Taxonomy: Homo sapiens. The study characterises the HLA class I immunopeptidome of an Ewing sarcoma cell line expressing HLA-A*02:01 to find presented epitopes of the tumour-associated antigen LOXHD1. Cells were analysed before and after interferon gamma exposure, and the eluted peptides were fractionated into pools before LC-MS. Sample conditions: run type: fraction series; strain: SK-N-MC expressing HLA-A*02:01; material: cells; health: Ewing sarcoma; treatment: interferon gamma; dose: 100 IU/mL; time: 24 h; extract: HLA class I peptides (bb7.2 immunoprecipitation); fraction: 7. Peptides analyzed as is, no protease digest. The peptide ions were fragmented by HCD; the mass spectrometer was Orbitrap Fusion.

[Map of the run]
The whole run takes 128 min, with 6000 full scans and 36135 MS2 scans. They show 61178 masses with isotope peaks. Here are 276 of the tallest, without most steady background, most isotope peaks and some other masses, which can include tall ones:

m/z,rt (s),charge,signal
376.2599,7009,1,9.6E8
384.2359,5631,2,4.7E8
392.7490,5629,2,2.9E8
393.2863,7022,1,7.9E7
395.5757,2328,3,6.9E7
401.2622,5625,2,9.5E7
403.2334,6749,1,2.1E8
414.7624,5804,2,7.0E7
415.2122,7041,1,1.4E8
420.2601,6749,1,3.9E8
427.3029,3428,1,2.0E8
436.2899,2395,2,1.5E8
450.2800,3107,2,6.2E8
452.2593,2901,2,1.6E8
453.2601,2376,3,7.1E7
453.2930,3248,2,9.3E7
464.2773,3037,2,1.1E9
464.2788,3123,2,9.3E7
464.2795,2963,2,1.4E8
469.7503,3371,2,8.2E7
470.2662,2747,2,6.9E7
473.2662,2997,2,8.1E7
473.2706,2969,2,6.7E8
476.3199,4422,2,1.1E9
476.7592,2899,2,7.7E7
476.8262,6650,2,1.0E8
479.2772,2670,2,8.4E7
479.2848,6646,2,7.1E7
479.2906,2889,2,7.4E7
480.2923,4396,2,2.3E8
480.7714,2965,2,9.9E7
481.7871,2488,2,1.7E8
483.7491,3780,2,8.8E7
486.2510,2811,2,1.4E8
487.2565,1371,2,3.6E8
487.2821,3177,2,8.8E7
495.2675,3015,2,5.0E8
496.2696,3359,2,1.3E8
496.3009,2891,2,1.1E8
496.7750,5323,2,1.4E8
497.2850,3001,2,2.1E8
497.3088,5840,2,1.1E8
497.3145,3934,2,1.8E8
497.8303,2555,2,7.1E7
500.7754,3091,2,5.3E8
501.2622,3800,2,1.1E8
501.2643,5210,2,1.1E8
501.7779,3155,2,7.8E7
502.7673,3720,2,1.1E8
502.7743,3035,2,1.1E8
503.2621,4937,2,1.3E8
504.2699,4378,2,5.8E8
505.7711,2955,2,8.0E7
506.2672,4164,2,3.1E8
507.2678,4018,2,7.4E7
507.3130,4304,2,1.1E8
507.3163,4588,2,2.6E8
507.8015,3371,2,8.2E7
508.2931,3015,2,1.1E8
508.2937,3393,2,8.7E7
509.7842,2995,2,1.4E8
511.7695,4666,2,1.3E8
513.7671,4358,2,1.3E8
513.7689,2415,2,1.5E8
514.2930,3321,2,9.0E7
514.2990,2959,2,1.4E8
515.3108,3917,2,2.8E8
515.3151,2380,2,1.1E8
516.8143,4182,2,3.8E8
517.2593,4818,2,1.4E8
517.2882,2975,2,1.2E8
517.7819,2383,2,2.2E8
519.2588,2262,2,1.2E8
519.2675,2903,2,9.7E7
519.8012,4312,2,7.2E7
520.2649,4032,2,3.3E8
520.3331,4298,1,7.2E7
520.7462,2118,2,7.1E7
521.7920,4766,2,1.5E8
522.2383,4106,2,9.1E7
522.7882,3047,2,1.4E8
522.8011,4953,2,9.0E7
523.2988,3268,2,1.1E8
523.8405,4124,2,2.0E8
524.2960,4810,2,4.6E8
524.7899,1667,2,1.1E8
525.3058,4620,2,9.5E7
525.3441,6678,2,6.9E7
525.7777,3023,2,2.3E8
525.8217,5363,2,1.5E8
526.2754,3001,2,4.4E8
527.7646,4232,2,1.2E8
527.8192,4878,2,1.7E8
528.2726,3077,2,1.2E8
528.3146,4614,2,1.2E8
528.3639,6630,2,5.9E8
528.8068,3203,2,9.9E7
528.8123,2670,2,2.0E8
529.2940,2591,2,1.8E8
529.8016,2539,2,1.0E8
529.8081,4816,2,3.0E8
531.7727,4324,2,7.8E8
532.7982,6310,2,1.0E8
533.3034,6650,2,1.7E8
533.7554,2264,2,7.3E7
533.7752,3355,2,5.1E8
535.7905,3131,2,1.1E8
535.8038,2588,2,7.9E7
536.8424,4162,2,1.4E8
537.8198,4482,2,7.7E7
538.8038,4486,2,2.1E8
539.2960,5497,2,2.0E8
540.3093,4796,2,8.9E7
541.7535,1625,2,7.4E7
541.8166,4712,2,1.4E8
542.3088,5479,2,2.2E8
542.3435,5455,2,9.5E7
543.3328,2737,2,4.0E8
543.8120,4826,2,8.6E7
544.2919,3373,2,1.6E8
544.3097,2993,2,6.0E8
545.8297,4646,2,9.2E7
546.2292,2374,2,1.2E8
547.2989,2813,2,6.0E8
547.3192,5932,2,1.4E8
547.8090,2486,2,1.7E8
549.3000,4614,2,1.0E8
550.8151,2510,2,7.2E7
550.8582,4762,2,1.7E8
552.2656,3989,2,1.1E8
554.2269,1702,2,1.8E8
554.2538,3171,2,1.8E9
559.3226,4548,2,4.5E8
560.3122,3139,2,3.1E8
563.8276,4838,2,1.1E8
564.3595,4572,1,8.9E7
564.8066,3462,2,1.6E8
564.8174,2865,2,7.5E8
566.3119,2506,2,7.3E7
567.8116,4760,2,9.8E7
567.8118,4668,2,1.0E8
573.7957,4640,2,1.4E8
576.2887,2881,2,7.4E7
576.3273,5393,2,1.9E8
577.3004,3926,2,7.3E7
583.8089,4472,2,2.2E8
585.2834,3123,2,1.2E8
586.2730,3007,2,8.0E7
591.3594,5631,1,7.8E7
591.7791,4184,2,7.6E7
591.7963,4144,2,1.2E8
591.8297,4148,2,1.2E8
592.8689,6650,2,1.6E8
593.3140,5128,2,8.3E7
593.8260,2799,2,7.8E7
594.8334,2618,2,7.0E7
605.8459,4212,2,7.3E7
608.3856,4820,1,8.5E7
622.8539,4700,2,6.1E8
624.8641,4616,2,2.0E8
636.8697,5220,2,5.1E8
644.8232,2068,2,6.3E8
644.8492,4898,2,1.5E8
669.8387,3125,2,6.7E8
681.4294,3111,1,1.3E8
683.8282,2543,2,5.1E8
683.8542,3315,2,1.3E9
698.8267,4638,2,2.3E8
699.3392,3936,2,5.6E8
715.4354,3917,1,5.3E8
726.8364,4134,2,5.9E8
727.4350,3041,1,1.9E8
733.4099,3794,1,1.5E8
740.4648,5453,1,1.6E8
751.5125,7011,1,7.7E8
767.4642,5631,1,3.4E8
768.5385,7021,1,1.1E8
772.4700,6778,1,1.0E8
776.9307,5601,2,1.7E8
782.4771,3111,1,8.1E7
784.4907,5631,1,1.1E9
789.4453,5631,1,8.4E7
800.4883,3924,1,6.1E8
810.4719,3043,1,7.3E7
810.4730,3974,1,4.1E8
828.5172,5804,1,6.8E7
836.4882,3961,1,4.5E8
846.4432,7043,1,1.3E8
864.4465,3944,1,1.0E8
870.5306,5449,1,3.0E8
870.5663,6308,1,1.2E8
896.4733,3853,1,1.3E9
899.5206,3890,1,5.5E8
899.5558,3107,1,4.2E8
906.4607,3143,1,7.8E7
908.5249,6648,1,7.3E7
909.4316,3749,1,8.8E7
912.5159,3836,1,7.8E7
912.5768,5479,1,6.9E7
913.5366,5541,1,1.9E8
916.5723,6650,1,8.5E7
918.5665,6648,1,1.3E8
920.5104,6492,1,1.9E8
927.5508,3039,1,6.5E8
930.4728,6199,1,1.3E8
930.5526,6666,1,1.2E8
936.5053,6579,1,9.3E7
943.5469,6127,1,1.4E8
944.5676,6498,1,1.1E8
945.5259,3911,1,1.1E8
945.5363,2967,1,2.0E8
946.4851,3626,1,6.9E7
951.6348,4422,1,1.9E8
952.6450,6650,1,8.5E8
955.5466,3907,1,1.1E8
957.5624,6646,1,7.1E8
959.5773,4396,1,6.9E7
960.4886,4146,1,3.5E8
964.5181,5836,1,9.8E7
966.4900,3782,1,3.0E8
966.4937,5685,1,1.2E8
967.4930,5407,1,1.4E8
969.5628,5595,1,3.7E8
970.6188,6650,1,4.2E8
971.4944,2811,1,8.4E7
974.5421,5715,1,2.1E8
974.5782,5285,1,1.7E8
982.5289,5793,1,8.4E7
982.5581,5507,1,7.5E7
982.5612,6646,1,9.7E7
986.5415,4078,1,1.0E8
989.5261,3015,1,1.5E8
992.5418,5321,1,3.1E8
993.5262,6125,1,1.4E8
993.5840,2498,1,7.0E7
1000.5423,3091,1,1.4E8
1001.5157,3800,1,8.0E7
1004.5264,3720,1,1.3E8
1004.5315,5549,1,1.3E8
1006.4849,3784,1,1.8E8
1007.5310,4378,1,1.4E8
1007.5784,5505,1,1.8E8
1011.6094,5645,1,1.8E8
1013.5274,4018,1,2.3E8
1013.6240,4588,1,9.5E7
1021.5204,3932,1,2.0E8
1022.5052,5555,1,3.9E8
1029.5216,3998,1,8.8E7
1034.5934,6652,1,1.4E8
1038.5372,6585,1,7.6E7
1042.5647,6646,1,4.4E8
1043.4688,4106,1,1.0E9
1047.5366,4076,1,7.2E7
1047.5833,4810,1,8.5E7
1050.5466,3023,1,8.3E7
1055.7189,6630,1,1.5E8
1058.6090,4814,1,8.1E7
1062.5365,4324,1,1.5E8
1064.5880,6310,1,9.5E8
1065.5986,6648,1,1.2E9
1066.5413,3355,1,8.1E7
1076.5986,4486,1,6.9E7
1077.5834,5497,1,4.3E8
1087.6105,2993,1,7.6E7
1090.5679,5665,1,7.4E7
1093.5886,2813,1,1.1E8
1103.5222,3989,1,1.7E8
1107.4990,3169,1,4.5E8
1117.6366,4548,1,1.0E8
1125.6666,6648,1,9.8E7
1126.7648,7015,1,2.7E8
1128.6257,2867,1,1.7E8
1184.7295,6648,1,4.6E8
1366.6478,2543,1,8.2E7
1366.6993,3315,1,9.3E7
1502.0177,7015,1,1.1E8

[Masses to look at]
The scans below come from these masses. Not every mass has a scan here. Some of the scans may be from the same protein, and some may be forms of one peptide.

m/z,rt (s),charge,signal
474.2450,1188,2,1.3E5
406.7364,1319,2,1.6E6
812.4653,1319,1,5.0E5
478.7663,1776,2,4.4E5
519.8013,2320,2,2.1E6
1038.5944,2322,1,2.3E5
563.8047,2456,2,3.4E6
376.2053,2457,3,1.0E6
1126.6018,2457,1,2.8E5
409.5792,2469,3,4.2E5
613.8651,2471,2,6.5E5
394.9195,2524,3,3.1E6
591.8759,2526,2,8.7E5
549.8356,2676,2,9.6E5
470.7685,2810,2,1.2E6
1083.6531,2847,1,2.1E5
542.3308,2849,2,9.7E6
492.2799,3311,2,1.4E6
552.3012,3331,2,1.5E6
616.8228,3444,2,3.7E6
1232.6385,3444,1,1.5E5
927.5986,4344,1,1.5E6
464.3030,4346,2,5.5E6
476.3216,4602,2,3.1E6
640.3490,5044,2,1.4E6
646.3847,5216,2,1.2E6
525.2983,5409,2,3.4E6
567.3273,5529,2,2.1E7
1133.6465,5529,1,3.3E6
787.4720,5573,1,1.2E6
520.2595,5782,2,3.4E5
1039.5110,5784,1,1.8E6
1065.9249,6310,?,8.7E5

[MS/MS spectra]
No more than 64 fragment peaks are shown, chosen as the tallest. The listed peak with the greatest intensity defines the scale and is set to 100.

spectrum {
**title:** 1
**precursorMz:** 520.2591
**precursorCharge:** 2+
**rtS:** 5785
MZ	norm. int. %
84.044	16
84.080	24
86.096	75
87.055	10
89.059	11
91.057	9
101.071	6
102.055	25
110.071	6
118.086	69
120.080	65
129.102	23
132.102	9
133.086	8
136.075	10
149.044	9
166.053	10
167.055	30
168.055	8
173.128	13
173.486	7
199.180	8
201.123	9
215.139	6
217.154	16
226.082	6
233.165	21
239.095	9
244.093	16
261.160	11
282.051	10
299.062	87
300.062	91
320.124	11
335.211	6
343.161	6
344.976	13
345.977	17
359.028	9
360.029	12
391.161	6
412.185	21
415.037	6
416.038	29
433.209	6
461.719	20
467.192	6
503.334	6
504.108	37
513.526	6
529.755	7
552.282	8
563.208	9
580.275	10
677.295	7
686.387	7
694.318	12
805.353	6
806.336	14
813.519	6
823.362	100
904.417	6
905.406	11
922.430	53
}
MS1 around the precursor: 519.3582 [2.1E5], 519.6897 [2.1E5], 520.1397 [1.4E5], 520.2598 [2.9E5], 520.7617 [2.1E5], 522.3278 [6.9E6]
Interpreted peaks:
m/z 84.044: Imm-E-H2O
m/z 86.096: Imm-L/I
m/z 87.055: Imm-N
m/z 102.055: Imm-E
m/z 118.086: y1
m/z 120.080: Imm-F
m/z 217.154: y2
m/z 226.082: internal NE-H2O
m/z 233.165: a2
m/z 244.093: internal NE
m/z 261.160: b2
m/z 320.124: internal DGF
m/z 343.161: internal NEV
m/z 391.161: internal FNE
m/z 433.209: b4
m/z 552.282: a5
m/z 580.275: b5
m/z 677.295: b6-NH3
m/z 694.318: b6
m/z 805.353: b7-H2O
m/z 806.336: b7-NH3
m/z 823.362: b7
m/z 904.417: b8-H2O
m/z 905.406: b8-NH3
m/z 922.430: b8
Shortlist:
1. FLDGFNEVV 99%

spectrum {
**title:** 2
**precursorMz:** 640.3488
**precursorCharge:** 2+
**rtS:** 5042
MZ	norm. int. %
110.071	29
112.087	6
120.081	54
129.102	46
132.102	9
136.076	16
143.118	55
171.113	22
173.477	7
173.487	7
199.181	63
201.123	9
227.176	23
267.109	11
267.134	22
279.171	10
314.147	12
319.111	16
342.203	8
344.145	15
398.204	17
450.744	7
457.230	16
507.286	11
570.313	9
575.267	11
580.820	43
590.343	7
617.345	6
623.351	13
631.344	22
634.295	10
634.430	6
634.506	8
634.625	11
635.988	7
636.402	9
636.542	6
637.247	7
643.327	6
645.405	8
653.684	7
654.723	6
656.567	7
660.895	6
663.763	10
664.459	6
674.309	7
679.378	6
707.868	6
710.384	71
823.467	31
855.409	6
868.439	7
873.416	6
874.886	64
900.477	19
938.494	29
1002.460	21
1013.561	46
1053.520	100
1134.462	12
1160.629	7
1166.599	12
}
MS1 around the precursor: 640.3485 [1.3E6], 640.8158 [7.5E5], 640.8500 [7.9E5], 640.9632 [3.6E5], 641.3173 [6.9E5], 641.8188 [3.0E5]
Interpreted peaks:
m/z 112.087: Imm-R-NH3
m/z 120.081: Imm-F
m/z 199.181: a2
m/z 201.123: internal IS
m/z 227.176: b2
m/z 267.134: y2
m/z 342.203: b3
m/z 344.145: internal LDD
m/z 450.744: b8^2
m/z 457.230: b4
m/z 507.286: b9^2
m/z 570.313: b5
m/z 580.820: b10^2
m/z 623.351: y5
m/z 631.344: precursor-H2O^2
m/z 710.384: y6
m/z 823.467: y7
m/z 900.477: b8
m/z 938.494: y8
m/z 1013.561: b9
m/z 1053.520: y9
m/z 1160.629: b10
m/z 1166.599: y10
Shortlist:
1. LLDDISSRIFT 99%

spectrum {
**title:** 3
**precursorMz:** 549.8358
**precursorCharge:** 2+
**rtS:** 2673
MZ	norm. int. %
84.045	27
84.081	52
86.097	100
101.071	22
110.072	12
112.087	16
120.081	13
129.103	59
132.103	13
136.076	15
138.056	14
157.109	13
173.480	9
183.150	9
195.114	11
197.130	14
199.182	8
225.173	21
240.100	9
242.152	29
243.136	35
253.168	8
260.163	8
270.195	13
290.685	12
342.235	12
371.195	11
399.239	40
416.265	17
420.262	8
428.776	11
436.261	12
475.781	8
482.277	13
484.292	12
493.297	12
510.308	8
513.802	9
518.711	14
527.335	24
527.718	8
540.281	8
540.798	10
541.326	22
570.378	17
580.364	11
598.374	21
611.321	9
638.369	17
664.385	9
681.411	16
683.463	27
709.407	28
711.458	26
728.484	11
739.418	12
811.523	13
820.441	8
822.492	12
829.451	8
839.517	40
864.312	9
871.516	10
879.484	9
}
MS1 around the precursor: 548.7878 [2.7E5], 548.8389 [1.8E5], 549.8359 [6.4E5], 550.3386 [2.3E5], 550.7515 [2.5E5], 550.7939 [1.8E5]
Interpreted peaks:
m/z 84.045: Imm-E-H2O
m/z 84.081: Imm-K-NH3
m/z 86.097: Imm-L/I
m/z 101.071: Imm-Q
m/z 112.087: Imm-R-NH3
m/z 132.103: y1
m/z 242.152: y2-H2O
m/z 243.136: y2-NH3
m/z 253.168: b2-NH3
m/z 260.163: y2
m/z 270.195: b2
m/z 290.685: b5-H2O^2
m/z 371.195: y3-NH3
m/z 399.239: b3
m/z 420.262: b7^2
m/z 475.781: b8-NH3^2
m/z 484.292: b8^2
m/z 510.308: b4-NH3
m/z 527.335: b4
m/z 541.326: precursor-NH3^2
m/z 570.378: a5
m/z 580.364: b5-H2O
m/z 598.374: b5
m/z 683.463: a6
m/z 711.458: b6
m/z 811.523: a7
m/z 822.492: b7-NH3
m/z 839.517: b7
Shortlist:
1. RLEKALQQL 98%

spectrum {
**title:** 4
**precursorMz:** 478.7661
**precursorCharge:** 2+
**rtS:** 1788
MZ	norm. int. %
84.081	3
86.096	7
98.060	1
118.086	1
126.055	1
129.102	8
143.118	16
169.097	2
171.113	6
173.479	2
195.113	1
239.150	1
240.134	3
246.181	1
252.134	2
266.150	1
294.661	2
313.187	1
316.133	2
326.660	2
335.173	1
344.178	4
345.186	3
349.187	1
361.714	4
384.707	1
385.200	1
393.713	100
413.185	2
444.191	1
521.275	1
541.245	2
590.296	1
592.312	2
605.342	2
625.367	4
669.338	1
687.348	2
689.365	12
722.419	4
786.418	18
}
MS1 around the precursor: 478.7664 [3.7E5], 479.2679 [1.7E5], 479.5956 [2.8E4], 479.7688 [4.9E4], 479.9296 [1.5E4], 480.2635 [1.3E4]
Interpreted peaks:
m/z 84.081: Imm-K-NH3
m/z 86.096: Imm-L/I
m/z 118.086: y1
m/z 143.118: a2
m/z 169.097: internal PA
m/z 171.113: b2
m/z 195.113: internal PP
m/z 246.181: y2
m/z 266.150: internal PPA
m/z 313.187: y6-CH4SO^2
m/z 316.133: internal PAM[+15.9949]
m/z 345.186: y6^2
m/z 361.714: y7-CH4SO^2
m/z 385.200: y7-NH3^2
m/z 393.713: y7^2
m/z 413.185: internal PPAM[+15.9949]
m/z 444.191: internal PAM[+15.9949]Q
m/z 521.275: y4
m/z 541.245: internal PPAM[+15.9949]Q
m/z 592.312: y5
m/z 625.367: y6-CH4SO
m/z 669.338: internal PPAM[+15.9949]QK
m/z 689.365: y6
m/z 722.419: y7-CH4SO
m/z 786.418: y7
Shortlist:
1. GLPPAM[+15.9949]QKV 99%

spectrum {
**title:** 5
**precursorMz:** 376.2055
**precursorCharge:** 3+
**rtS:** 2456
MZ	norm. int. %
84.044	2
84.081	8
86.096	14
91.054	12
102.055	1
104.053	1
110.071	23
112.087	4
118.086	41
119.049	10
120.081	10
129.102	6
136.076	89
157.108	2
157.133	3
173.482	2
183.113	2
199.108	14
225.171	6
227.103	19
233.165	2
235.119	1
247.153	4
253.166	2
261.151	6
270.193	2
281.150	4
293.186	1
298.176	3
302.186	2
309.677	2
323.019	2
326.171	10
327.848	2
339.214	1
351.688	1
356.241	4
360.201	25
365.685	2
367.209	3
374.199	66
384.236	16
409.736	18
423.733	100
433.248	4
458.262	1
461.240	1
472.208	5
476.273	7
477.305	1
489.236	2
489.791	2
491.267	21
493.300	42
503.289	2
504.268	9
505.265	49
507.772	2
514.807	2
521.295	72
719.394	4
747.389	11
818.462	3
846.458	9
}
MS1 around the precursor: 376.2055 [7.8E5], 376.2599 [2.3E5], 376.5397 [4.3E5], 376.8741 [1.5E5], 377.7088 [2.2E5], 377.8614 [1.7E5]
Interpreted peaks:
m/z 84.044: Imm-E-H2O
m/z 86.096: Imm-L/I
m/z 102.055: Imm-E
m/z 110.071: Imm-H
m/z 112.087: Imm-R-NH3
m/z 118.086: y1
m/z 136.076: Imm-Y
m/z 199.108: internal PE-CO
m/z 227.103: internal PE
m/z 235.119: internal HP
m/z 253.166: b2-NH3
m/z 261.151: b4^2
m/z 270.193: b2
m/z 281.150: y2
m/z 309.677: b5^2
m/z 326.171: internal PEV
m/z 356.241: a3
m/z 365.685: b6-NH3^2
m/z 367.209: b3-NH3
m/z 374.199: b6^2
m/z 384.236: b3
m/z 423.733: b7^2
m/z 489.236: internal PEVY
m/z 493.300: a4
m/z 503.289: b4-H2O
m/z 504.268: b4-NH3
m/z 505.265: b8^2
m/z 521.295: b4
m/z 719.394: a6
m/z 747.389: b6
m/z 818.462: a7
m/z 846.458: b7
Shortlist:
1. RLNHPEVYV 99%

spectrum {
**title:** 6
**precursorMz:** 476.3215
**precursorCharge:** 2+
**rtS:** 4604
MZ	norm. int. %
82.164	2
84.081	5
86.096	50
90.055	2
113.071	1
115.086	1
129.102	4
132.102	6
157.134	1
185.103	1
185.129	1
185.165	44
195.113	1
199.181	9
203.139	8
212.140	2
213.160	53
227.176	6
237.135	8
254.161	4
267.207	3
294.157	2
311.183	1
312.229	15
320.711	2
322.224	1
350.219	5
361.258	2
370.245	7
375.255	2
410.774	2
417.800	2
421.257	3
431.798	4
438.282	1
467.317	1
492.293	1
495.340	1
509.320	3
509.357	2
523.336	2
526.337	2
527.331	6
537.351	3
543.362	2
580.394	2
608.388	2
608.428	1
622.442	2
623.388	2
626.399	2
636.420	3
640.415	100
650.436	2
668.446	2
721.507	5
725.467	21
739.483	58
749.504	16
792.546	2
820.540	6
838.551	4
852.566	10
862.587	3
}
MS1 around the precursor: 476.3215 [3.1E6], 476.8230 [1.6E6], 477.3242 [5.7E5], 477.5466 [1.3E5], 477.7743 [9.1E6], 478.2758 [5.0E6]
Interpreted peaks:
m/z 86.096: Imm-L/I
m/z 132.102: y1
m/z 185.129: y2-H2O
m/z 185.165: a2
m/z 203.139: y2
m/z 213.160: b2
m/z 254.161: internal PR
m/z 312.229: b3
m/z 320.711: y6^2
m/z 370.245: y7^2
m/z 375.255: b7^2
m/z 410.774: b8^2
m/z 438.282: internal PRLA
m/z 467.317: precursor-H2O^2
m/z 509.320: internal PRLAA
m/z 526.337: y5-NH3
m/z 543.362: y5
m/z 623.388: y6-NH3
m/z 640.415: y6
m/z 721.507: a7
m/z 739.483: y7
m/z 749.504: b7
m/z 792.546: a8
m/z 820.540: b8
m/z 852.566: y8
Shortlist:
1. VLVPRLAAL 98%
Further peaks fit a co-eluting peptide: LLGPRLVLA (2+), giving y1 90.055, b2 227.176, b5 537.351, b6 650.436, y6 668.446, y7 725.467, y8 838.551, b8 862.587

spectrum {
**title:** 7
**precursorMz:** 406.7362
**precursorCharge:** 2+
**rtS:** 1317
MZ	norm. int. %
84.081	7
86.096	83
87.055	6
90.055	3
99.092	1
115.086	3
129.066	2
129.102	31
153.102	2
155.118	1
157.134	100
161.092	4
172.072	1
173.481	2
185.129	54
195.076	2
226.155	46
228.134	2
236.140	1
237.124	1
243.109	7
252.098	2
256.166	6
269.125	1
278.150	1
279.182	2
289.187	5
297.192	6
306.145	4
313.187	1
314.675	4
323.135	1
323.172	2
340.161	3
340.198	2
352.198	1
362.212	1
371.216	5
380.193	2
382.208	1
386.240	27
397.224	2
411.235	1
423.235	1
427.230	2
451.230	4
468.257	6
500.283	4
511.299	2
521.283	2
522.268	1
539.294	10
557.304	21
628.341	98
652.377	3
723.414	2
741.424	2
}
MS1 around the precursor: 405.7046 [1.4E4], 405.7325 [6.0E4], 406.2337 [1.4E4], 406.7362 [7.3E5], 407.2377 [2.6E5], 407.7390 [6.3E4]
Interpreted peaks:
m/z 84.081: Imm-K-NH3
m/z 86.096: Imm-L/I
m/z 87.055: Imm-N
m/z 90.055: y1
m/z 129.066: internal AG
m/z 157.134: a2
m/z 161.092: y2
m/z 172.072: internal GN
m/z 185.129: b2
m/z 226.155: internal PK
m/z 243.109: internal AGN
m/z 256.166: b3
m/z 269.125: internal GNP
m/z 289.187: y3
m/z 297.192: internal PKA
m/z 313.187: b4
m/z 314.675: y7^2
m/z 340.161: internal AGNP
m/z 340.198: internal NPK
m/z 362.212: b8^2
m/z 371.216: y8^2
m/z 386.240: y4
m/z 411.235: internal NPKA
m/z 427.230: b5
m/z 500.283: y5
m/z 557.304: y6
m/z 628.341: y7
m/z 652.377: b7
m/z 723.414: b8
m/z 741.424: y8
Shortlist:
1. ALAGNPKAA 99%

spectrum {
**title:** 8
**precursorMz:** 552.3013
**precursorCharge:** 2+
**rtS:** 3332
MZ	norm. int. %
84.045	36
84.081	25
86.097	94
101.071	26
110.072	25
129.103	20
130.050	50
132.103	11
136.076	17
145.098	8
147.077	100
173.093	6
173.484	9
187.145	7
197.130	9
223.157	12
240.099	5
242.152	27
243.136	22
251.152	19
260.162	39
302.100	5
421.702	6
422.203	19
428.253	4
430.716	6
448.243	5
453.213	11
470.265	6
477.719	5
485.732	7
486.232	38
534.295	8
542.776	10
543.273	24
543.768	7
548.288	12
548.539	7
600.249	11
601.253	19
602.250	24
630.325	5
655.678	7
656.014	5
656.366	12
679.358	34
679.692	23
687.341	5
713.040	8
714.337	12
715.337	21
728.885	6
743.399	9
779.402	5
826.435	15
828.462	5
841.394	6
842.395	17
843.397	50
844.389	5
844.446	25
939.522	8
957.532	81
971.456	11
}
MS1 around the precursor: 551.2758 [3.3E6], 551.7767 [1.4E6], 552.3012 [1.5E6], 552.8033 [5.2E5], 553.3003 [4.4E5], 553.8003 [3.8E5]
Interpreted peaks:
m/z 84.045: Imm-Q-NH3
m/z 84.081: Imm-K-NH3
m/z 86.097: Imm-L/I
m/z 101.071: Imm-Q
m/z 130.050: y1-NH3
m/z 147.077: y1
m/z 242.152: y2-H2O
m/z 243.136: y2-NH3
m/z 260.162: y2
m/z 302.100: internal ADD
m/z 428.253: b4
m/z 448.243: y4
m/z 470.265: b9-H2O^2
m/z 656.366: b6
m/z 743.399: b7
m/z 826.435: b8-H2O
m/z 844.446: b8
m/z 939.522: b9-H2O
m/z 957.532: b9
Shortlist:
1. KLADDLSTLQ 99%

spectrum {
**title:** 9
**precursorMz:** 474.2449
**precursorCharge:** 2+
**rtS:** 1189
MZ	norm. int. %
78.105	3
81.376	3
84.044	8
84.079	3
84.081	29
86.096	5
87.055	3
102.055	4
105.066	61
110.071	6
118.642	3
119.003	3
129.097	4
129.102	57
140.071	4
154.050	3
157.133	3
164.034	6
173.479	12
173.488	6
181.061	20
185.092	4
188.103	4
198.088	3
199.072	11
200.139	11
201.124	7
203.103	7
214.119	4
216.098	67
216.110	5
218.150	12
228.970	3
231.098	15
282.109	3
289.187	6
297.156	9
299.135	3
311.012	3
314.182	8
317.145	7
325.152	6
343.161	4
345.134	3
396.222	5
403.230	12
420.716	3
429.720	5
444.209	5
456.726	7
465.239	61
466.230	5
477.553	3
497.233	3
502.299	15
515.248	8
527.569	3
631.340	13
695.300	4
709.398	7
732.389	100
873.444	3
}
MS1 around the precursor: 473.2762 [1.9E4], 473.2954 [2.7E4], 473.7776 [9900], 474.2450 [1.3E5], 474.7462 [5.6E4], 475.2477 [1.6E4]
Interpreted peaks:
m/z 84.044: Imm-E-H2O
m/z 84.081: Imm-K-NH3
m/z 87.055: Imm-N
m/z 102.055: Imm-E
m/z 188.103: a2
m/z 198.088: b2-H2O
m/z 199.072: b2-NH3
m/z 200.139: y2-H2O
m/z 201.124: y2-NH3
m/z 203.103: internal TE-CO
m/z 214.119: internal VN
m/z 216.098: b2
m/z 218.150: y2
m/z 231.098: internal TE
m/z 289.187: y3
m/z 299.135: b3-H2O
m/z 314.182: internal NAK
m/z 317.145: b3
m/z 325.152: internal EVN-H2O
m/z 343.161: internal EVN
m/z 403.230: y4
m/z 420.716: b8-H2O^2
m/z 429.720: b8^2
m/z 444.209: internal TEVN
m/z 465.239: precursor-H2O^2
m/z 502.299: y5
m/z 631.340: y6
m/z 732.389: y7
Shortlist:
1. SQTEVNAKA 99%

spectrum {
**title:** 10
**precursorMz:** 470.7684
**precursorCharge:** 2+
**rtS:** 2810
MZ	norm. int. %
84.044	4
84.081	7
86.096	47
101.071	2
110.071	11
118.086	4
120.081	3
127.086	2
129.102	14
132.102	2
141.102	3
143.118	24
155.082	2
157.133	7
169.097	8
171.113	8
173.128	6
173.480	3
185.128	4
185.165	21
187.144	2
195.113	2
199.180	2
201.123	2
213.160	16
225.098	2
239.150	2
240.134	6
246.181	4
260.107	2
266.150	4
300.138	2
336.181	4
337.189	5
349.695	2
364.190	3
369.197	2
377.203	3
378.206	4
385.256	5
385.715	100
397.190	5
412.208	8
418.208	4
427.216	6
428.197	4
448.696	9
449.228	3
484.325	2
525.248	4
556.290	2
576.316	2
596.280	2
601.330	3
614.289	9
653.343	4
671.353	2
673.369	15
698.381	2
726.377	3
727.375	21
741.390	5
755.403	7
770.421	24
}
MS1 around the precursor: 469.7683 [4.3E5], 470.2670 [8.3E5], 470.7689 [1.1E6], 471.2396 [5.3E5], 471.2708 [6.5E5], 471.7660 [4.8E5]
Compared with scan 4, this peptide measures about 16.00 Da lighter. The peaks in common include that scan's b2, y1 and y2. Shifted by that mass, divided by the ion's charge: that scan's y5 to 576.316, y6 to 673.369, y6^2 to 337.189, y7 to 770.421, y7^2 to 385.715.
Interpreted peaks:
m/z 84.044: Imm-Q-NH3
m/z 84.081: Imm-K-NH3
m/z 86.096: Imm-L/I
m/z 101.071: Imm-Q
m/z 118.086: y1
m/z 141.102: internal PA-CO
m/z 143.118: a2
m/z 169.097: internal PA
m/z 171.113: b2
m/z 195.113: internal PP
m/z 246.181: y2
m/z 260.107: internal MQ
m/z 266.150: internal PPA
m/z 300.138: internal PAM
m/z 337.189: y6^2
m/z 377.203: y7-NH3^2
m/z 385.715: y7^2
m/z 397.190: internal PPAM
m/z 428.197: internal PAMQ
m/z 525.248: internal PPAMQ
m/z 556.290: internal PAMQK
m/z 576.316: y5
m/z 653.343: internal PPAMQK
m/z 673.369: y6
m/z 770.421: y7
Shortlist:
1. GLPPAMQKV 99%

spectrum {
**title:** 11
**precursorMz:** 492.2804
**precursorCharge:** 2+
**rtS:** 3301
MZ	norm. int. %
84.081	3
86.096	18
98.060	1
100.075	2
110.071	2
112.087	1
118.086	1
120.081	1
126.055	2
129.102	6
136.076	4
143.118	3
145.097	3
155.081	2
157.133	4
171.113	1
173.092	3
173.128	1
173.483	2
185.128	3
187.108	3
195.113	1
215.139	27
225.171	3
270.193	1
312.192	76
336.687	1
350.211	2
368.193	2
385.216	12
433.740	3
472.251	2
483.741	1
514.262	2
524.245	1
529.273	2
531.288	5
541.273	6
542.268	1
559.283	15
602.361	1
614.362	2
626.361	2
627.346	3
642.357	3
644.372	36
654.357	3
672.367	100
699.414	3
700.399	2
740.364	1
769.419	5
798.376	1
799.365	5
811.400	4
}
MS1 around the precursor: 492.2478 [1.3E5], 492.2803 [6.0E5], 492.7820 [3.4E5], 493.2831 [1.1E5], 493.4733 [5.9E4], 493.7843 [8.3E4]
Interpreted peaks:
m/z 86.096: Imm-L/I
m/z 100.075: y1-H2O
m/z 112.087: Imm-R-NH3
m/z 118.086: y1
m/z 195.113: internal PP
m/z 215.139: y2
m/z 270.193: b2
m/z 312.192: y3
m/z 336.687: b6^2
m/z 368.193: b3-NH3
m/z 385.216: b3
m/z 433.740: b8^2
m/z 472.251: b4
m/z 531.288: a5
m/z 541.273: b5-H2O
m/z 559.283: b5
m/z 644.372: a6
m/z 654.357: b6-H2O
m/z 672.367: b6
m/z 769.419: b7
Shortlist:
1. RLDSSLPPV 99%

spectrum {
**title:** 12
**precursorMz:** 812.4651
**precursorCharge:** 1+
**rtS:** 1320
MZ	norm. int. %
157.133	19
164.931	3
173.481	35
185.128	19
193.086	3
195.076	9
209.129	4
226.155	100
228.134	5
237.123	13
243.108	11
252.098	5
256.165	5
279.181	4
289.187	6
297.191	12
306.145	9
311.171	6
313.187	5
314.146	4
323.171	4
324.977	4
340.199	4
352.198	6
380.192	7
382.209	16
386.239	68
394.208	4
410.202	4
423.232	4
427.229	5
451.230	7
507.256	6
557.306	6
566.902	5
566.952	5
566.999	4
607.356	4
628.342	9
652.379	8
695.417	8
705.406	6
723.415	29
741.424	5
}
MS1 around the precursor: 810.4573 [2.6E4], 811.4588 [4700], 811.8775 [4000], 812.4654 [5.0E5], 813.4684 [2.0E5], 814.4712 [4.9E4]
The same neutral mass as scan 7, in a different charge state and at about the same time. The peaks in common include that scan's b5, b7, b8, y3, y4, y6, y7 and y8.
Interpreted peaks:
m/z 157.133: a2
m/z 185.128: b2
m/z 243.108: internal AGN
m/z 256.165: b3
m/z 289.187: y3
m/z 297.191: internal PKA
m/z 313.187: b4
m/z 340.199: internal NPK
m/z 386.239: y4
m/z 410.202: b5-NH3
m/z 427.229: b5
m/z 507.256: b6-NH3
m/z 557.306: y6
m/z 628.342: y7
m/z 652.379: b7
m/z 695.417: a8
m/z 705.406: b8-H2O
m/z 723.415: b8
m/z 741.424: y8
Shortlist:
1. ALAGNPKAA 99%

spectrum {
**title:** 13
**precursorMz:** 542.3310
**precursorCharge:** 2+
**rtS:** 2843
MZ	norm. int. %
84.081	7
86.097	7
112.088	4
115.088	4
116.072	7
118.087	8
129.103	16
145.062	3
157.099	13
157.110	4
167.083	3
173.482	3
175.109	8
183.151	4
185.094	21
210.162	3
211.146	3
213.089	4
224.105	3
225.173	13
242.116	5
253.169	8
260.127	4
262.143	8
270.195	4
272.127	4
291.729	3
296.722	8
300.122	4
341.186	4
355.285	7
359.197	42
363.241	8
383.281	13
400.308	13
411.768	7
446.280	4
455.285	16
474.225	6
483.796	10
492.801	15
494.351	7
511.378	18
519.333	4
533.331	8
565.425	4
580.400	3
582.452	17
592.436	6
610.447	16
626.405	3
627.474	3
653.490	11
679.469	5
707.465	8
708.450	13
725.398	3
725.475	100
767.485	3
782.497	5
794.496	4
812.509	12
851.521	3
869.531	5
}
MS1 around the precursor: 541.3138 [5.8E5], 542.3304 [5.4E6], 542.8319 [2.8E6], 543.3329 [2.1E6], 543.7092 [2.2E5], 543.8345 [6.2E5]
Interpreted peaks:
m/z 84.081: Imm-K-NH3
m/z 86.097: Imm-L/I
m/z 112.088: Imm-R-NH3
m/z 118.087: y1
m/z 145.062: internal SG
m/z 157.099: y2-H2O
m/z 167.083: internal PS-H2O
m/z 175.109: y2
m/z 185.094: internal PS
m/z 213.089: internal DP
m/z 224.105: internal PSG-H2O
m/z 242.116: internal PSG
m/z 253.169: b2-NH3
m/z 262.143: y3
m/z 270.195: b2
m/z 296.722: b5-H2O^2
m/z 300.122: internal DPS
m/z 341.186: y4-H2O
m/z 355.285: a3
m/z 359.197: y4
m/z 363.241: b6^2
m/z 383.281: b3
m/z 411.768: b7^2
m/z 446.280: b8-H2O^2
m/z 455.285: b8^2
m/z 474.225: y5
m/z 483.796: b9^2
m/z 494.351: b4-NH3
m/z 511.378: b4
m/z 533.331: precursor-H2O^2
m/z 582.452: a5
m/z 592.436: b5-H2O
m/z 610.447: b5
m/z 707.465: b6-H2O
m/z 708.450: b6-NH3
m/z 725.475: b6
Shortlist:
1. RLLKVDPSGV 99%

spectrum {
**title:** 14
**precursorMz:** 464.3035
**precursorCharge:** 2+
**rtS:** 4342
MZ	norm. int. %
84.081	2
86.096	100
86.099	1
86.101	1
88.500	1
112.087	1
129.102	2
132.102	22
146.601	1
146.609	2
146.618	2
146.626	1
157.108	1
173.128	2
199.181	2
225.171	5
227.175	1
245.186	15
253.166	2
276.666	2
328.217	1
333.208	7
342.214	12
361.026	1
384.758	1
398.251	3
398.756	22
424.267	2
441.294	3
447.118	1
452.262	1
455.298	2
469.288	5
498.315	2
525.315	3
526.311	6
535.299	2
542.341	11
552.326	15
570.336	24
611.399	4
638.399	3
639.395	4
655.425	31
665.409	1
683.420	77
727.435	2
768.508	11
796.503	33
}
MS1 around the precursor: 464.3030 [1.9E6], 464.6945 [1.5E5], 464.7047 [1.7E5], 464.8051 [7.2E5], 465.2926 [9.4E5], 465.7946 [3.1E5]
Interpreted peaks:
m/z 86.096: Imm-L/I
m/z 112.087: Imm-R-NH3
m/z 132.102: y1
m/z 227.175: y2-H2O
m/z 245.186: y2
m/z 253.166: b2-NH3
m/z 276.666: b6-H2O^2
m/z 333.208: b7-H2O^2
m/z 342.214: b7^2
m/z 398.251: b4
m/z 398.756: b8^2
m/z 441.294: a5
m/z 452.262: b5-NH3
m/z 455.298: precursor-H2O^2
m/z 469.288: b5
m/z 542.341: a6
m/z 552.326: b6-H2O
m/z 570.336: b6
m/z 655.425: a7
m/z 665.409: b7-H2O
m/z 683.420: b7
m/z 768.508: a8
m/z 796.503: b8
Shortlist:
1. RLAGATLLI 99%

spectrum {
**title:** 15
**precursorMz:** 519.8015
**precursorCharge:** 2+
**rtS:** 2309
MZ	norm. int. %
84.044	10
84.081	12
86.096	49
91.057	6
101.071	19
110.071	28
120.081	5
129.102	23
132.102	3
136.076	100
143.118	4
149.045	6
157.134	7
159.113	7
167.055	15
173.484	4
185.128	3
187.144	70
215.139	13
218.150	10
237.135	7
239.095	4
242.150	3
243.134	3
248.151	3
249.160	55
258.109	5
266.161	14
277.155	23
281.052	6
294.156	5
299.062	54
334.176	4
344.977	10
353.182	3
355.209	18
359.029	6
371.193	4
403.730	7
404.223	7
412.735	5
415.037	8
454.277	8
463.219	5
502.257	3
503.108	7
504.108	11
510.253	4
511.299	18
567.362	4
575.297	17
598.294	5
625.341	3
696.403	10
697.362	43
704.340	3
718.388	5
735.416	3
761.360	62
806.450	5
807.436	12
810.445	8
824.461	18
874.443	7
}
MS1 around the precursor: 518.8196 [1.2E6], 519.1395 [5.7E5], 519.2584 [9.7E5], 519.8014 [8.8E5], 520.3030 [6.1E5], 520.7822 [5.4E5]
Interpreted peaks:
m/z 84.044: Imm-E-H2O
m/z 84.081: Imm-K-NH3
m/z 86.096: Imm-L/I
m/z 101.071: Imm-Q
m/z 110.071: Imm-H
m/z 187.144: a2
m/z 215.139: b2
m/z 218.150: y2
m/z 353.182: internal LQE-H2O
m/z 355.209: y3
m/z 371.193: internal LQE
m/z 403.730: y7-H2O^2
m/z 404.223: y7-NH3^2
m/z 412.735: y7^2
m/z 454.277: y4
m/z 567.362: y5
m/z 696.403: y6
m/z 806.450: y7-H2O
m/z 807.436: y7-NH3
m/z 824.461: y7
Shortlist:
1. TLQELVHKA 99%

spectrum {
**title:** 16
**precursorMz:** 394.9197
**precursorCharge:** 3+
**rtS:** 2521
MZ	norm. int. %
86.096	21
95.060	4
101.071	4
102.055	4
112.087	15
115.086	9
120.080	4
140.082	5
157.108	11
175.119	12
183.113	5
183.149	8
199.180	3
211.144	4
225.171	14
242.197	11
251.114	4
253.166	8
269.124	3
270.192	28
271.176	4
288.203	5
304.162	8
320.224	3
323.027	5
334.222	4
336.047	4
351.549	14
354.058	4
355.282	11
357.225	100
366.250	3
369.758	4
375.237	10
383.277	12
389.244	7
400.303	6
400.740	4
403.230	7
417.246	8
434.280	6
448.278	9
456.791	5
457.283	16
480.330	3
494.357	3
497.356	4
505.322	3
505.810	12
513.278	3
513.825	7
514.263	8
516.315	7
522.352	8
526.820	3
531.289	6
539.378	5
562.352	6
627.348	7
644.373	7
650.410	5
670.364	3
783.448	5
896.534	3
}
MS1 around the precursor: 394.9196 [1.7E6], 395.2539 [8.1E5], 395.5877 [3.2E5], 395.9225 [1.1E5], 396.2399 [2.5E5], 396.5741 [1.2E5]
Interpreted peaks:
m/z 86.096: Imm-L/I
m/z 101.071: Imm-Q
m/z 102.055: Imm-E
m/z 112.087: Imm-R-NH3
m/z 242.197: a2
m/z 253.166: b2-NH3
m/z 270.192: b2
m/z 271.176: y2-NH3
m/z 288.203: y2
m/z 334.222: b5^2
m/z 355.282: a3
m/z 366.250: b3-NH3
m/z 383.277: b3
m/z 389.244: precursor-NH3^3
m/z 400.740: y6^2
m/z 417.246: y3
m/z 448.278: b7^2
m/z 457.283: y7^2
m/z 513.278: internal RQVE
m/z 513.825: y8^2
m/z 516.315: y4
m/z 522.352: b4-NH3
m/z 539.378: b4
m/z 627.348: y5-NH3
m/z 644.373: y5
m/z 650.410: b5-NH3
m/z 783.448: y6-NH3
m/z 896.534: y7-NH3
Shortlist:
1. RLIRQVERL 99%

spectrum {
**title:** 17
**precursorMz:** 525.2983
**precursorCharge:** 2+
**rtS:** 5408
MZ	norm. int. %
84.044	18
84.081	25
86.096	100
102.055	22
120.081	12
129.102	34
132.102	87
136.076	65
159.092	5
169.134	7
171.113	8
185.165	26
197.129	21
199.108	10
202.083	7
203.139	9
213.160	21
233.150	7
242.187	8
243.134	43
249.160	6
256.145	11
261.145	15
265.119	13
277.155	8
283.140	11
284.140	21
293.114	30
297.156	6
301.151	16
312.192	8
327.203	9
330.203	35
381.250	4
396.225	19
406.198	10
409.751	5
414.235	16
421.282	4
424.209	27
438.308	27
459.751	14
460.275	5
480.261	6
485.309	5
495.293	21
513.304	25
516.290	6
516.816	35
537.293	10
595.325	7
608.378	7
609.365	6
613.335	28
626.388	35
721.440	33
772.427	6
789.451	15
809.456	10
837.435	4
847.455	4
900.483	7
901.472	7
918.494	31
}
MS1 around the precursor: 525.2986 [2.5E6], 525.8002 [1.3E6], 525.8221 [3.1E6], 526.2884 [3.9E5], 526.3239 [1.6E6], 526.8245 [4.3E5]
Interpreted peaks:
m/z 84.044: Imm-E-H2O
m/z 86.096: Imm-L/I
m/z 102.055: Imm-E
m/z 132.102: y1
m/z 136.076: Imm-Y
m/z 185.165: a2
m/z 202.083: internal NS
m/z 213.160: b2
m/z 243.134: y2-H2O
m/z 249.160: internal IY-CO
m/z 261.145: y2
m/z 265.119: internal YE-CO
m/z 277.155: internal IY
m/z 283.140: internal NSV-H2O
m/z 293.114: internal YE
m/z 301.151: internal NSV
m/z 327.203: b3
m/z 396.225: b4-H2O
m/z 406.198: y3-H2O
m/z 414.235: b4
m/z 424.209: y3
m/z 485.309: a5
m/z 495.293: b5-H2O
m/z 513.304: b5
m/z 516.290: precursor-H2O^2
m/z 537.293: y4
m/z 608.378: b6-H2O
m/z 609.365: b6-NH3
m/z 626.388: b6
m/z 772.427: b7-NH3
m/z 789.451: b7
m/z 837.435: y7
m/z 900.483: b8-H2O
m/z 901.472: b8-NH3
m/z 918.494: b8
Shortlist:
1. VINSVIYEL 99%
Further peaks fit a co-eluting peptide: KLPVPWPTL (2+), giving y2 233.150, b2 242.187, y3 330.203, b4 438.308, y5 613.335, b6 721.440, y7 809.456

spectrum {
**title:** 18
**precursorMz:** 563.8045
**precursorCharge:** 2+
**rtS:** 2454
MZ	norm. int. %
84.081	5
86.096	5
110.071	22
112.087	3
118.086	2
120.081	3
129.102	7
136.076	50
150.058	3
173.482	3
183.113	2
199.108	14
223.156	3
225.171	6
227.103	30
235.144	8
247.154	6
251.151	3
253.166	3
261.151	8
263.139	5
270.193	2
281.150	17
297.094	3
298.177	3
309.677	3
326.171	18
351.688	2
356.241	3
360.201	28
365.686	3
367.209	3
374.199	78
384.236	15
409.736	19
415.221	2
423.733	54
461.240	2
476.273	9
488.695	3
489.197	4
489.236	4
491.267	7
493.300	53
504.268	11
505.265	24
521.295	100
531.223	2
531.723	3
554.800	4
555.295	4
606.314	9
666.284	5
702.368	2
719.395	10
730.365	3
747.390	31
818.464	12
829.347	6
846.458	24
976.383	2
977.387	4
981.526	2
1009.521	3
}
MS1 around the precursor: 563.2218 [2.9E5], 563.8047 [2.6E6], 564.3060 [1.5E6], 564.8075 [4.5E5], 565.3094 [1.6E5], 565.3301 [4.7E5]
Same neutral mass as scan 5, at another charge and at about the same time. The peaks in common include scan 5's b5^2, b6, b6^2, b7, b7^2, b8^2, y1 and y2.
Interpreted peaks:
m/z 86.096: Imm-L/I
m/z 110.071: Imm-H
m/z 112.087: Imm-R-NH3
m/z 118.086: y1
m/z 136.076: Imm-Y
m/z 199.108: internal PE-CO
m/z 227.103: internal PE
m/z 253.166: b2-NH3
m/z 261.151: b4^2
m/z 263.139: y2-H2O
m/z 270.193: b2
m/z 281.150: y2
m/z 309.677: b5^2
m/z 326.171: internal PEV
m/z 356.241: a3
m/z 365.686: b6-NH3^2
m/z 367.209: b3-NH3
m/z 374.199: b6^2
m/z 384.236: b3
m/z 415.221: b7-NH3^2
m/z 423.733: b7^2
m/z 489.236: internal PEVY
m/z 493.300: a4
m/z 504.268: b4-NH3
m/z 505.265: b8^2
m/z 521.295: b4
m/z 554.800: precursor-H2O^2
m/z 555.295: precursor-NH3^2
m/z 606.314: y5
m/z 719.395: a6
m/z 730.365: b6-NH3
m/z 747.390: b6
m/z 818.464: a7
m/z 846.458: b7
m/z 981.526: a8
m/z 1009.521: b8
Shortlist:
1. RLNHPEVYV 99%

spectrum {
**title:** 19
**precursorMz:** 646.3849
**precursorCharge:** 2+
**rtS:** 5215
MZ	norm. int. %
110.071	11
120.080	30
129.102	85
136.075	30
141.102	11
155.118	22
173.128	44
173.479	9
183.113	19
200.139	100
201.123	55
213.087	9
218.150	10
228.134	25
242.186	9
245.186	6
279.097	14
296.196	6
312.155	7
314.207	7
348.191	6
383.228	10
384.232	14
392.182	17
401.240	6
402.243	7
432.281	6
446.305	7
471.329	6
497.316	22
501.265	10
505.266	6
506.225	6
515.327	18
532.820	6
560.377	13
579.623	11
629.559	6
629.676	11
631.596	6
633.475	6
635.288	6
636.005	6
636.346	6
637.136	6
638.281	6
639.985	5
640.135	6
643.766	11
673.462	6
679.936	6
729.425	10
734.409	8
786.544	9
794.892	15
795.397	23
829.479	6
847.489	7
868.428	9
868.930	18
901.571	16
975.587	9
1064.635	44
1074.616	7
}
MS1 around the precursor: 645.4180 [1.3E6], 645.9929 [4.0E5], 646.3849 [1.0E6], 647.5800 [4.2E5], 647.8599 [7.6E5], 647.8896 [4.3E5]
Interpreted peaks:
m/z 136.075: Imm-Y
m/z 200.139: a2
m/z 201.123: y2-NH3
m/z 218.150: y2
m/z 228.134: b2
m/z 314.207: y3-NH3
m/z 392.182: internal IYD
m/z 432.281: y4
m/z 471.329: internal KTLK
m/z 505.266: internal IYDL
m/z 506.225: b4
m/z 532.820: y9^2
m/z 560.377: y5
m/z 673.462: y6
m/z 786.544: y7
m/z 901.571: y8
m/z 1064.635: y9
m/z 1074.616: b9
Shortlist:
1. NIYDLIKTLKA 99%

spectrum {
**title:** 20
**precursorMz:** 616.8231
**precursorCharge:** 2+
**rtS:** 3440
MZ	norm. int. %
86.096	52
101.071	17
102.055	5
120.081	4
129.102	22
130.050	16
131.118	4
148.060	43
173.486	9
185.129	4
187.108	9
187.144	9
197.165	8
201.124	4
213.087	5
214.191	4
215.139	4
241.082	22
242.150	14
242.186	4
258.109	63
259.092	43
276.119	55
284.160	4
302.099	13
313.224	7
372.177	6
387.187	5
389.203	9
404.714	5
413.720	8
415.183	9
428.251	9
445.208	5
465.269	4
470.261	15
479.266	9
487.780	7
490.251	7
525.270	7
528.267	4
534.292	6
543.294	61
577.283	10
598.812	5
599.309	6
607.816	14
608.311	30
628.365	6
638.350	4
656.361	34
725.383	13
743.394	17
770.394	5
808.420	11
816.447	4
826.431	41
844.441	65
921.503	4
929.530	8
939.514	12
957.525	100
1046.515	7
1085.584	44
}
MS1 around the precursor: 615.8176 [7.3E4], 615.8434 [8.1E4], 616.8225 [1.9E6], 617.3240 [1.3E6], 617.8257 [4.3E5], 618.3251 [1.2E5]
Against scan 8, this peptide measures about 129.04 Da heavier. Shared peaks include that scan's b4, b6, b7, b8 and b9. Moved by the same mass: that scan's y1 to 276.119 (y2 here), y2 to 389.203 (y3 here), y4 to 577.283 (y5 here).
Interpreted peaks:
m/z 86.096: Imm-L/I
m/z 101.071: Imm-Q
m/z 102.055: Imm-E
m/z 130.050: y1-H2O
m/z 148.060: y1
m/z 185.129: internal LA
m/z 187.144: internal TL-CO
m/z 201.124: internal LS
m/z 214.191: a2
m/z 215.139: internal TL
m/z 242.150: internal LQ
m/z 242.186: b2
m/z 258.109: y2-H2O
m/z 259.092: y2-NH3
m/z 276.119: y2
m/z 302.099: internal ADD
m/z 313.224: b3
m/z 372.177: y3-NH3
m/z 389.203: y3
m/z 413.720: b8-H2O^2
m/z 415.183: internal LADD
m/z 428.251: b4
m/z 470.261: b9-H2O^2
m/z 479.266: b9^2
m/z 490.251: y4
m/z 525.270: b5-H2O
m/z 534.292: b10-H2O^2
m/z 543.294: b10^2
m/z 577.283: y5
m/z 607.816: precursor-H2O^2
m/z 608.311: precursor-NH3^2
m/z 628.365: a6
m/z 638.350: b6-H2O
m/z 656.361: b6
m/z 725.383: b7-H2O
m/z 743.394: b7
m/z 816.447: a8
m/z 826.431: b8-H2O
m/z 844.441: b8
m/z 929.530: a9
m/z 939.514: b9-H2O
m/z 957.525: b9
m/z 1085.584: b10
Shortlist:
1. KLADDLSTLQE 99%

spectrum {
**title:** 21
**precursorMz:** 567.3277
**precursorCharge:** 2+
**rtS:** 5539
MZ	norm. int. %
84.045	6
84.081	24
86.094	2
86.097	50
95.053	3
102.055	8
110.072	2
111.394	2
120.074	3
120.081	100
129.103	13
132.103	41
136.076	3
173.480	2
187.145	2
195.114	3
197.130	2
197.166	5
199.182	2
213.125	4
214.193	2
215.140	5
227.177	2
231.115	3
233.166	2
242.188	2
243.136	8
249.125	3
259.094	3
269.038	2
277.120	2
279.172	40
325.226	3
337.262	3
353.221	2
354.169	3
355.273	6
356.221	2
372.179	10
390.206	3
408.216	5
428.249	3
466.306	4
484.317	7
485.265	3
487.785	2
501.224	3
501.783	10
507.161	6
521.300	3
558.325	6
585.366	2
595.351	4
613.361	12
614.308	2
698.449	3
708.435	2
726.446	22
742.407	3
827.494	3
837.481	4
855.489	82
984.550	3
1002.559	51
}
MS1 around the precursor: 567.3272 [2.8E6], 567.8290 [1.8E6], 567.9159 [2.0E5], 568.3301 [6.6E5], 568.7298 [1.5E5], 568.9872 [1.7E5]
Interpreted peaks:
m/z 84.045: Imm-E-H2O
m/z 84.081: Imm-K-NH3
m/z 86.097: Imm-L/I
m/z 102.055: Imm-E
m/z 120.081: Imm-F
m/z 132.103: y1
m/z 199.182: internal LL-CO
m/z 214.193: a2
m/z 215.140: internal LE-CO
m/z 227.177: internal LL
m/z 242.188: b2
m/z 243.136: internal LE
m/z 249.125: internal EF-CO
m/z 259.094: internal EE
m/z 277.120: internal EF
m/z 279.172: y2
m/z 337.262: b3-H2O
m/z 354.169: internal LEE-H2O
m/z 355.273: b3
m/z 356.221: internal LLE
m/z 372.179: internal LEE
m/z 390.206: y3-H2O
m/z 408.216: y3
m/z 428.249: b7^2
m/z 466.306: b4-H2O
m/z 484.317: b4
m/z 485.265: internal LLEE
m/z 501.224: internal EEIE
m/z 501.783: b8^2
m/z 521.300: y4
m/z 558.325: precursor-H2O^2
m/z 585.366: a5
m/z 595.351: b5-H2O
m/z 613.361: b5
m/z 698.449: a6
m/z 708.435: b6-H2O
m/z 726.446: b6
m/z 827.494: a7
m/z 837.481: b7-H2O
m/z 855.489: b7
m/z 984.550: b8-H2O
m/z 1002.559: b8
Shortlist:
1. KLLEEIEFL 99%

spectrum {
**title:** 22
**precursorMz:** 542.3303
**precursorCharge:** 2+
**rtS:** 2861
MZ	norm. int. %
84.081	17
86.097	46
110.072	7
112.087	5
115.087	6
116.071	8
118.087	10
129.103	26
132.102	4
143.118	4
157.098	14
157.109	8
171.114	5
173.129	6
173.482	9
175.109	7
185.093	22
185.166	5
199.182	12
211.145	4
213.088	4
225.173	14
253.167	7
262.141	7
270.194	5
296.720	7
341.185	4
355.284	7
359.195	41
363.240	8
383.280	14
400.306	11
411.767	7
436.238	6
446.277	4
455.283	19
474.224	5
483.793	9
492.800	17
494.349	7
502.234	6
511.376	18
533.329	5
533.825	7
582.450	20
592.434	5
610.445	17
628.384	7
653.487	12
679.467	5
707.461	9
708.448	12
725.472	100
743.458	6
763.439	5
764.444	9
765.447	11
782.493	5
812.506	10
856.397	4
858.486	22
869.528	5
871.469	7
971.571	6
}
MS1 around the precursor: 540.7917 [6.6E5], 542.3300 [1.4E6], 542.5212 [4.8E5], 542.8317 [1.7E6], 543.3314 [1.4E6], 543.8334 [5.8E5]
Same precursor as scan 13 and at about the same time. Shared peaks include scan 13's b7^2, b8^2, b9^2, y1, y2, y3, y4 and y5.
Interpreted peaks:
m/z 84.081: Imm-K-NH3
m/z 86.097: Imm-L/I
m/z 112.087: Imm-R-NH3
m/z 118.087: y1
m/z 157.098: y2-H2O
m/z 175.109: y2
m/z 185.093: internal PS
m/z 213.088: internal DP
m/z 253.167: b2-NH3
m/z 262.141: y3
m/z 270.194: b2
m/z 296.720: b5-H2O^2
m/z 341.185: y4-H2O
m/z 355.284: a3
m/z 359.195: y4
m/z 363.240: b6^2
m/z 383.280: b3
m/z 411.767: b7^2
m/z 446.277: b8-H2O^2
m/z 455.283: b8^2
m/z 474.224: y5
m/z 483.793: b9^2
m/z 494.349: b4-NH3
m/z 511.376: b4
m/z 533.329: precursor-H2O^2
m/z 533.825: precursor-NH3^2
m/z 582.450: a5
m/z 592.434: b5-H2O
m/z 610.445: b5
m/z 707.461: b6-H2O
m/z 708.448: b6-NH3
m/z 725.472: b6
Shortlist:
1. RLLKVDPSGV 99%

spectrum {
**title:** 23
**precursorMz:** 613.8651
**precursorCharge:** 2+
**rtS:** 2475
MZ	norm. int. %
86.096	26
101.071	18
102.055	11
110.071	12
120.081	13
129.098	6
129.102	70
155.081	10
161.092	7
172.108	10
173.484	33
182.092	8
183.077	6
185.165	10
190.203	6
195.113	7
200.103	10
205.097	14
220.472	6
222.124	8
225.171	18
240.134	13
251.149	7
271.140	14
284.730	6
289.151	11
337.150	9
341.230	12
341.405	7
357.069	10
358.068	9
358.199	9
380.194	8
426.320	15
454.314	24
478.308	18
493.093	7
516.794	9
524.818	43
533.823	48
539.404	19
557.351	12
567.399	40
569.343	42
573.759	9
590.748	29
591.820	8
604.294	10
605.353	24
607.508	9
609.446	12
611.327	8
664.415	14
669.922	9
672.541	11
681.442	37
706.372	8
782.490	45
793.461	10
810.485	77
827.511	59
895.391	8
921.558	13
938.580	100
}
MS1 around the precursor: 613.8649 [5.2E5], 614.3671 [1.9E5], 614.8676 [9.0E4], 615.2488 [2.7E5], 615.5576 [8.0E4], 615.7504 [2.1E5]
Interpreted peaks:
m/z 86.096: Imm-L/I
m/z 101.071: Imm-Q
m/z 102.055: Imm-E
m/z 161.092: y2
m/z 172.108: internal QA-CO
m/z 200.103: internal QA
m/z 271.140: y3-H2O
m/z 289.151: y3
m/z 341.230: b3
m/z 426.320: a4
m/z 454.314: b4
m/z 524.818: b9-H2O^2
m/z 533.823: b9^2
m/z 539.404: a5
m/z 567.399: b5
m/z 569.343: b10^2
m/z 605.353: precursor-NH3^2
m/z 664.415: b6-NH3
m/z 681.442: b6
m/z 782.490: a7
m/z 793.461: b7-NH3
m/z 810.485: b7
m/z 921.558: b8-NH3
m/z 938.580: b8
Shortlist:
1. RLALLNEKQAA 99%

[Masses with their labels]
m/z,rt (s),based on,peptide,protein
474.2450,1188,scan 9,SQTEVNAKA,LZTS1
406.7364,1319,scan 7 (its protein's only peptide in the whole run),ALAGNPKAA,MGMT (rests on one peptide)
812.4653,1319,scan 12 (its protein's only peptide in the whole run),ALAGNPKAA,MGMT (rests on one peptide)
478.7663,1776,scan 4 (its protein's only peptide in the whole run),GLPPAM[+15.9949]QKV,UBFD1 (rests on one peptide)
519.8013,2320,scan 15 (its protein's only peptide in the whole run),TLQELVHKA,AASDH (rests on one peptide)
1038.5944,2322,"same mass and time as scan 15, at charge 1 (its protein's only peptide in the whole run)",TLQELVHKA,AASDH (rests on one peptide)
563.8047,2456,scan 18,RLNHPEVYV,SMG1
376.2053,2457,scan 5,RLNHPEVYV,SMG1
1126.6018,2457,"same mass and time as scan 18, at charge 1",RLNHPEVYV,SMG1
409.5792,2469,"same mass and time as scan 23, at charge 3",RLALLNEKQAA,NUMA1
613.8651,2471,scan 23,RLALLNEKQAA,NUMA1
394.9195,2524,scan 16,RLIRQVERL,SMG1
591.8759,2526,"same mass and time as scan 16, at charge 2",RLIRQVERL,SMG1
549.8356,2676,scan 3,RLEKALQQL,LZTS1
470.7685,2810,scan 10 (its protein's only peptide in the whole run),GLPPAMQKV,UBFD1 (rests on one peptide)
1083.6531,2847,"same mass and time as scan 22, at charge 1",RLLKVDPSGV,WDR76
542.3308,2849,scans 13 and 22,RLLKVDPSGV,WDR76
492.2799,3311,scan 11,RLDSSLPPV,TELO2
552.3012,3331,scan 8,KLADDLSTLQ,NUMA1
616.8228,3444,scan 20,KLADDLSTLQE,NUMA1
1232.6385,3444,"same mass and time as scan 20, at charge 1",KLADDLSTLQE,NUMA1
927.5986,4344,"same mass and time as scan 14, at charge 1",RLAGATLLI,ARL2
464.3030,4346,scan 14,RLAGATLLI,ARL2
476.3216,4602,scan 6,VLVPRLAAL,TELO2
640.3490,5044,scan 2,LLDDISSRIFT,ARL2
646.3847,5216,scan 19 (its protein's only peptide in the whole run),NIYDLIKTLKA,GTF2H2C (or a close relative) (rests on one peptide)
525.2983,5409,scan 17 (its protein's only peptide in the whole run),VINSVIYEL,TSPEAR (rests on one peptide)
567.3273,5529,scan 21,KLLEEIEFL,SMG1
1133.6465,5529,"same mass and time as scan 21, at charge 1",KLLEEIEFL,SMG1
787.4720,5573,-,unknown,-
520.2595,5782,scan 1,FLDGFNEVV,WWP1
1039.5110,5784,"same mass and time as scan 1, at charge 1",FLDGFNEVV,WWP1
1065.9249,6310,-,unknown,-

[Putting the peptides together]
- Scans 2 and 14: 2 peptides of ADP-ribosylation factor-like protein 2 (ARL2, P36404). These scans cover residues 114-122 and 172-182 of its 184 residues.
- Scans 3 and 9: 2 peptides of Leucine zipper putative tumor suppressor 1 (LZTS1, Q9Y250). These scans cover residues 401-409 and 559-567 of its 596 residues.
- Scans 5, 16, 18 and 21: 3 peptides of Serine/threonine-protein kinase SMG1 (SMG1, Q96Q15). These scans cover residues 1829-1837, 2511-2519 and 2720-2728 of its 3661 residues.
- Scans 6 and 11: 2 peptides of Telomere length regulation protein TEL2 homolog (TELO2, Q9Y4R8). These scans cover residues 233-241 and 394-402 of its 837 residues.
- Scans 8, 20 and 23: 3 peptides of Nuclear mitotic apparatus protein 1 (NUMA1, Q14980). These scans cover residues 260-270 and 897-907 of its 2115 residues.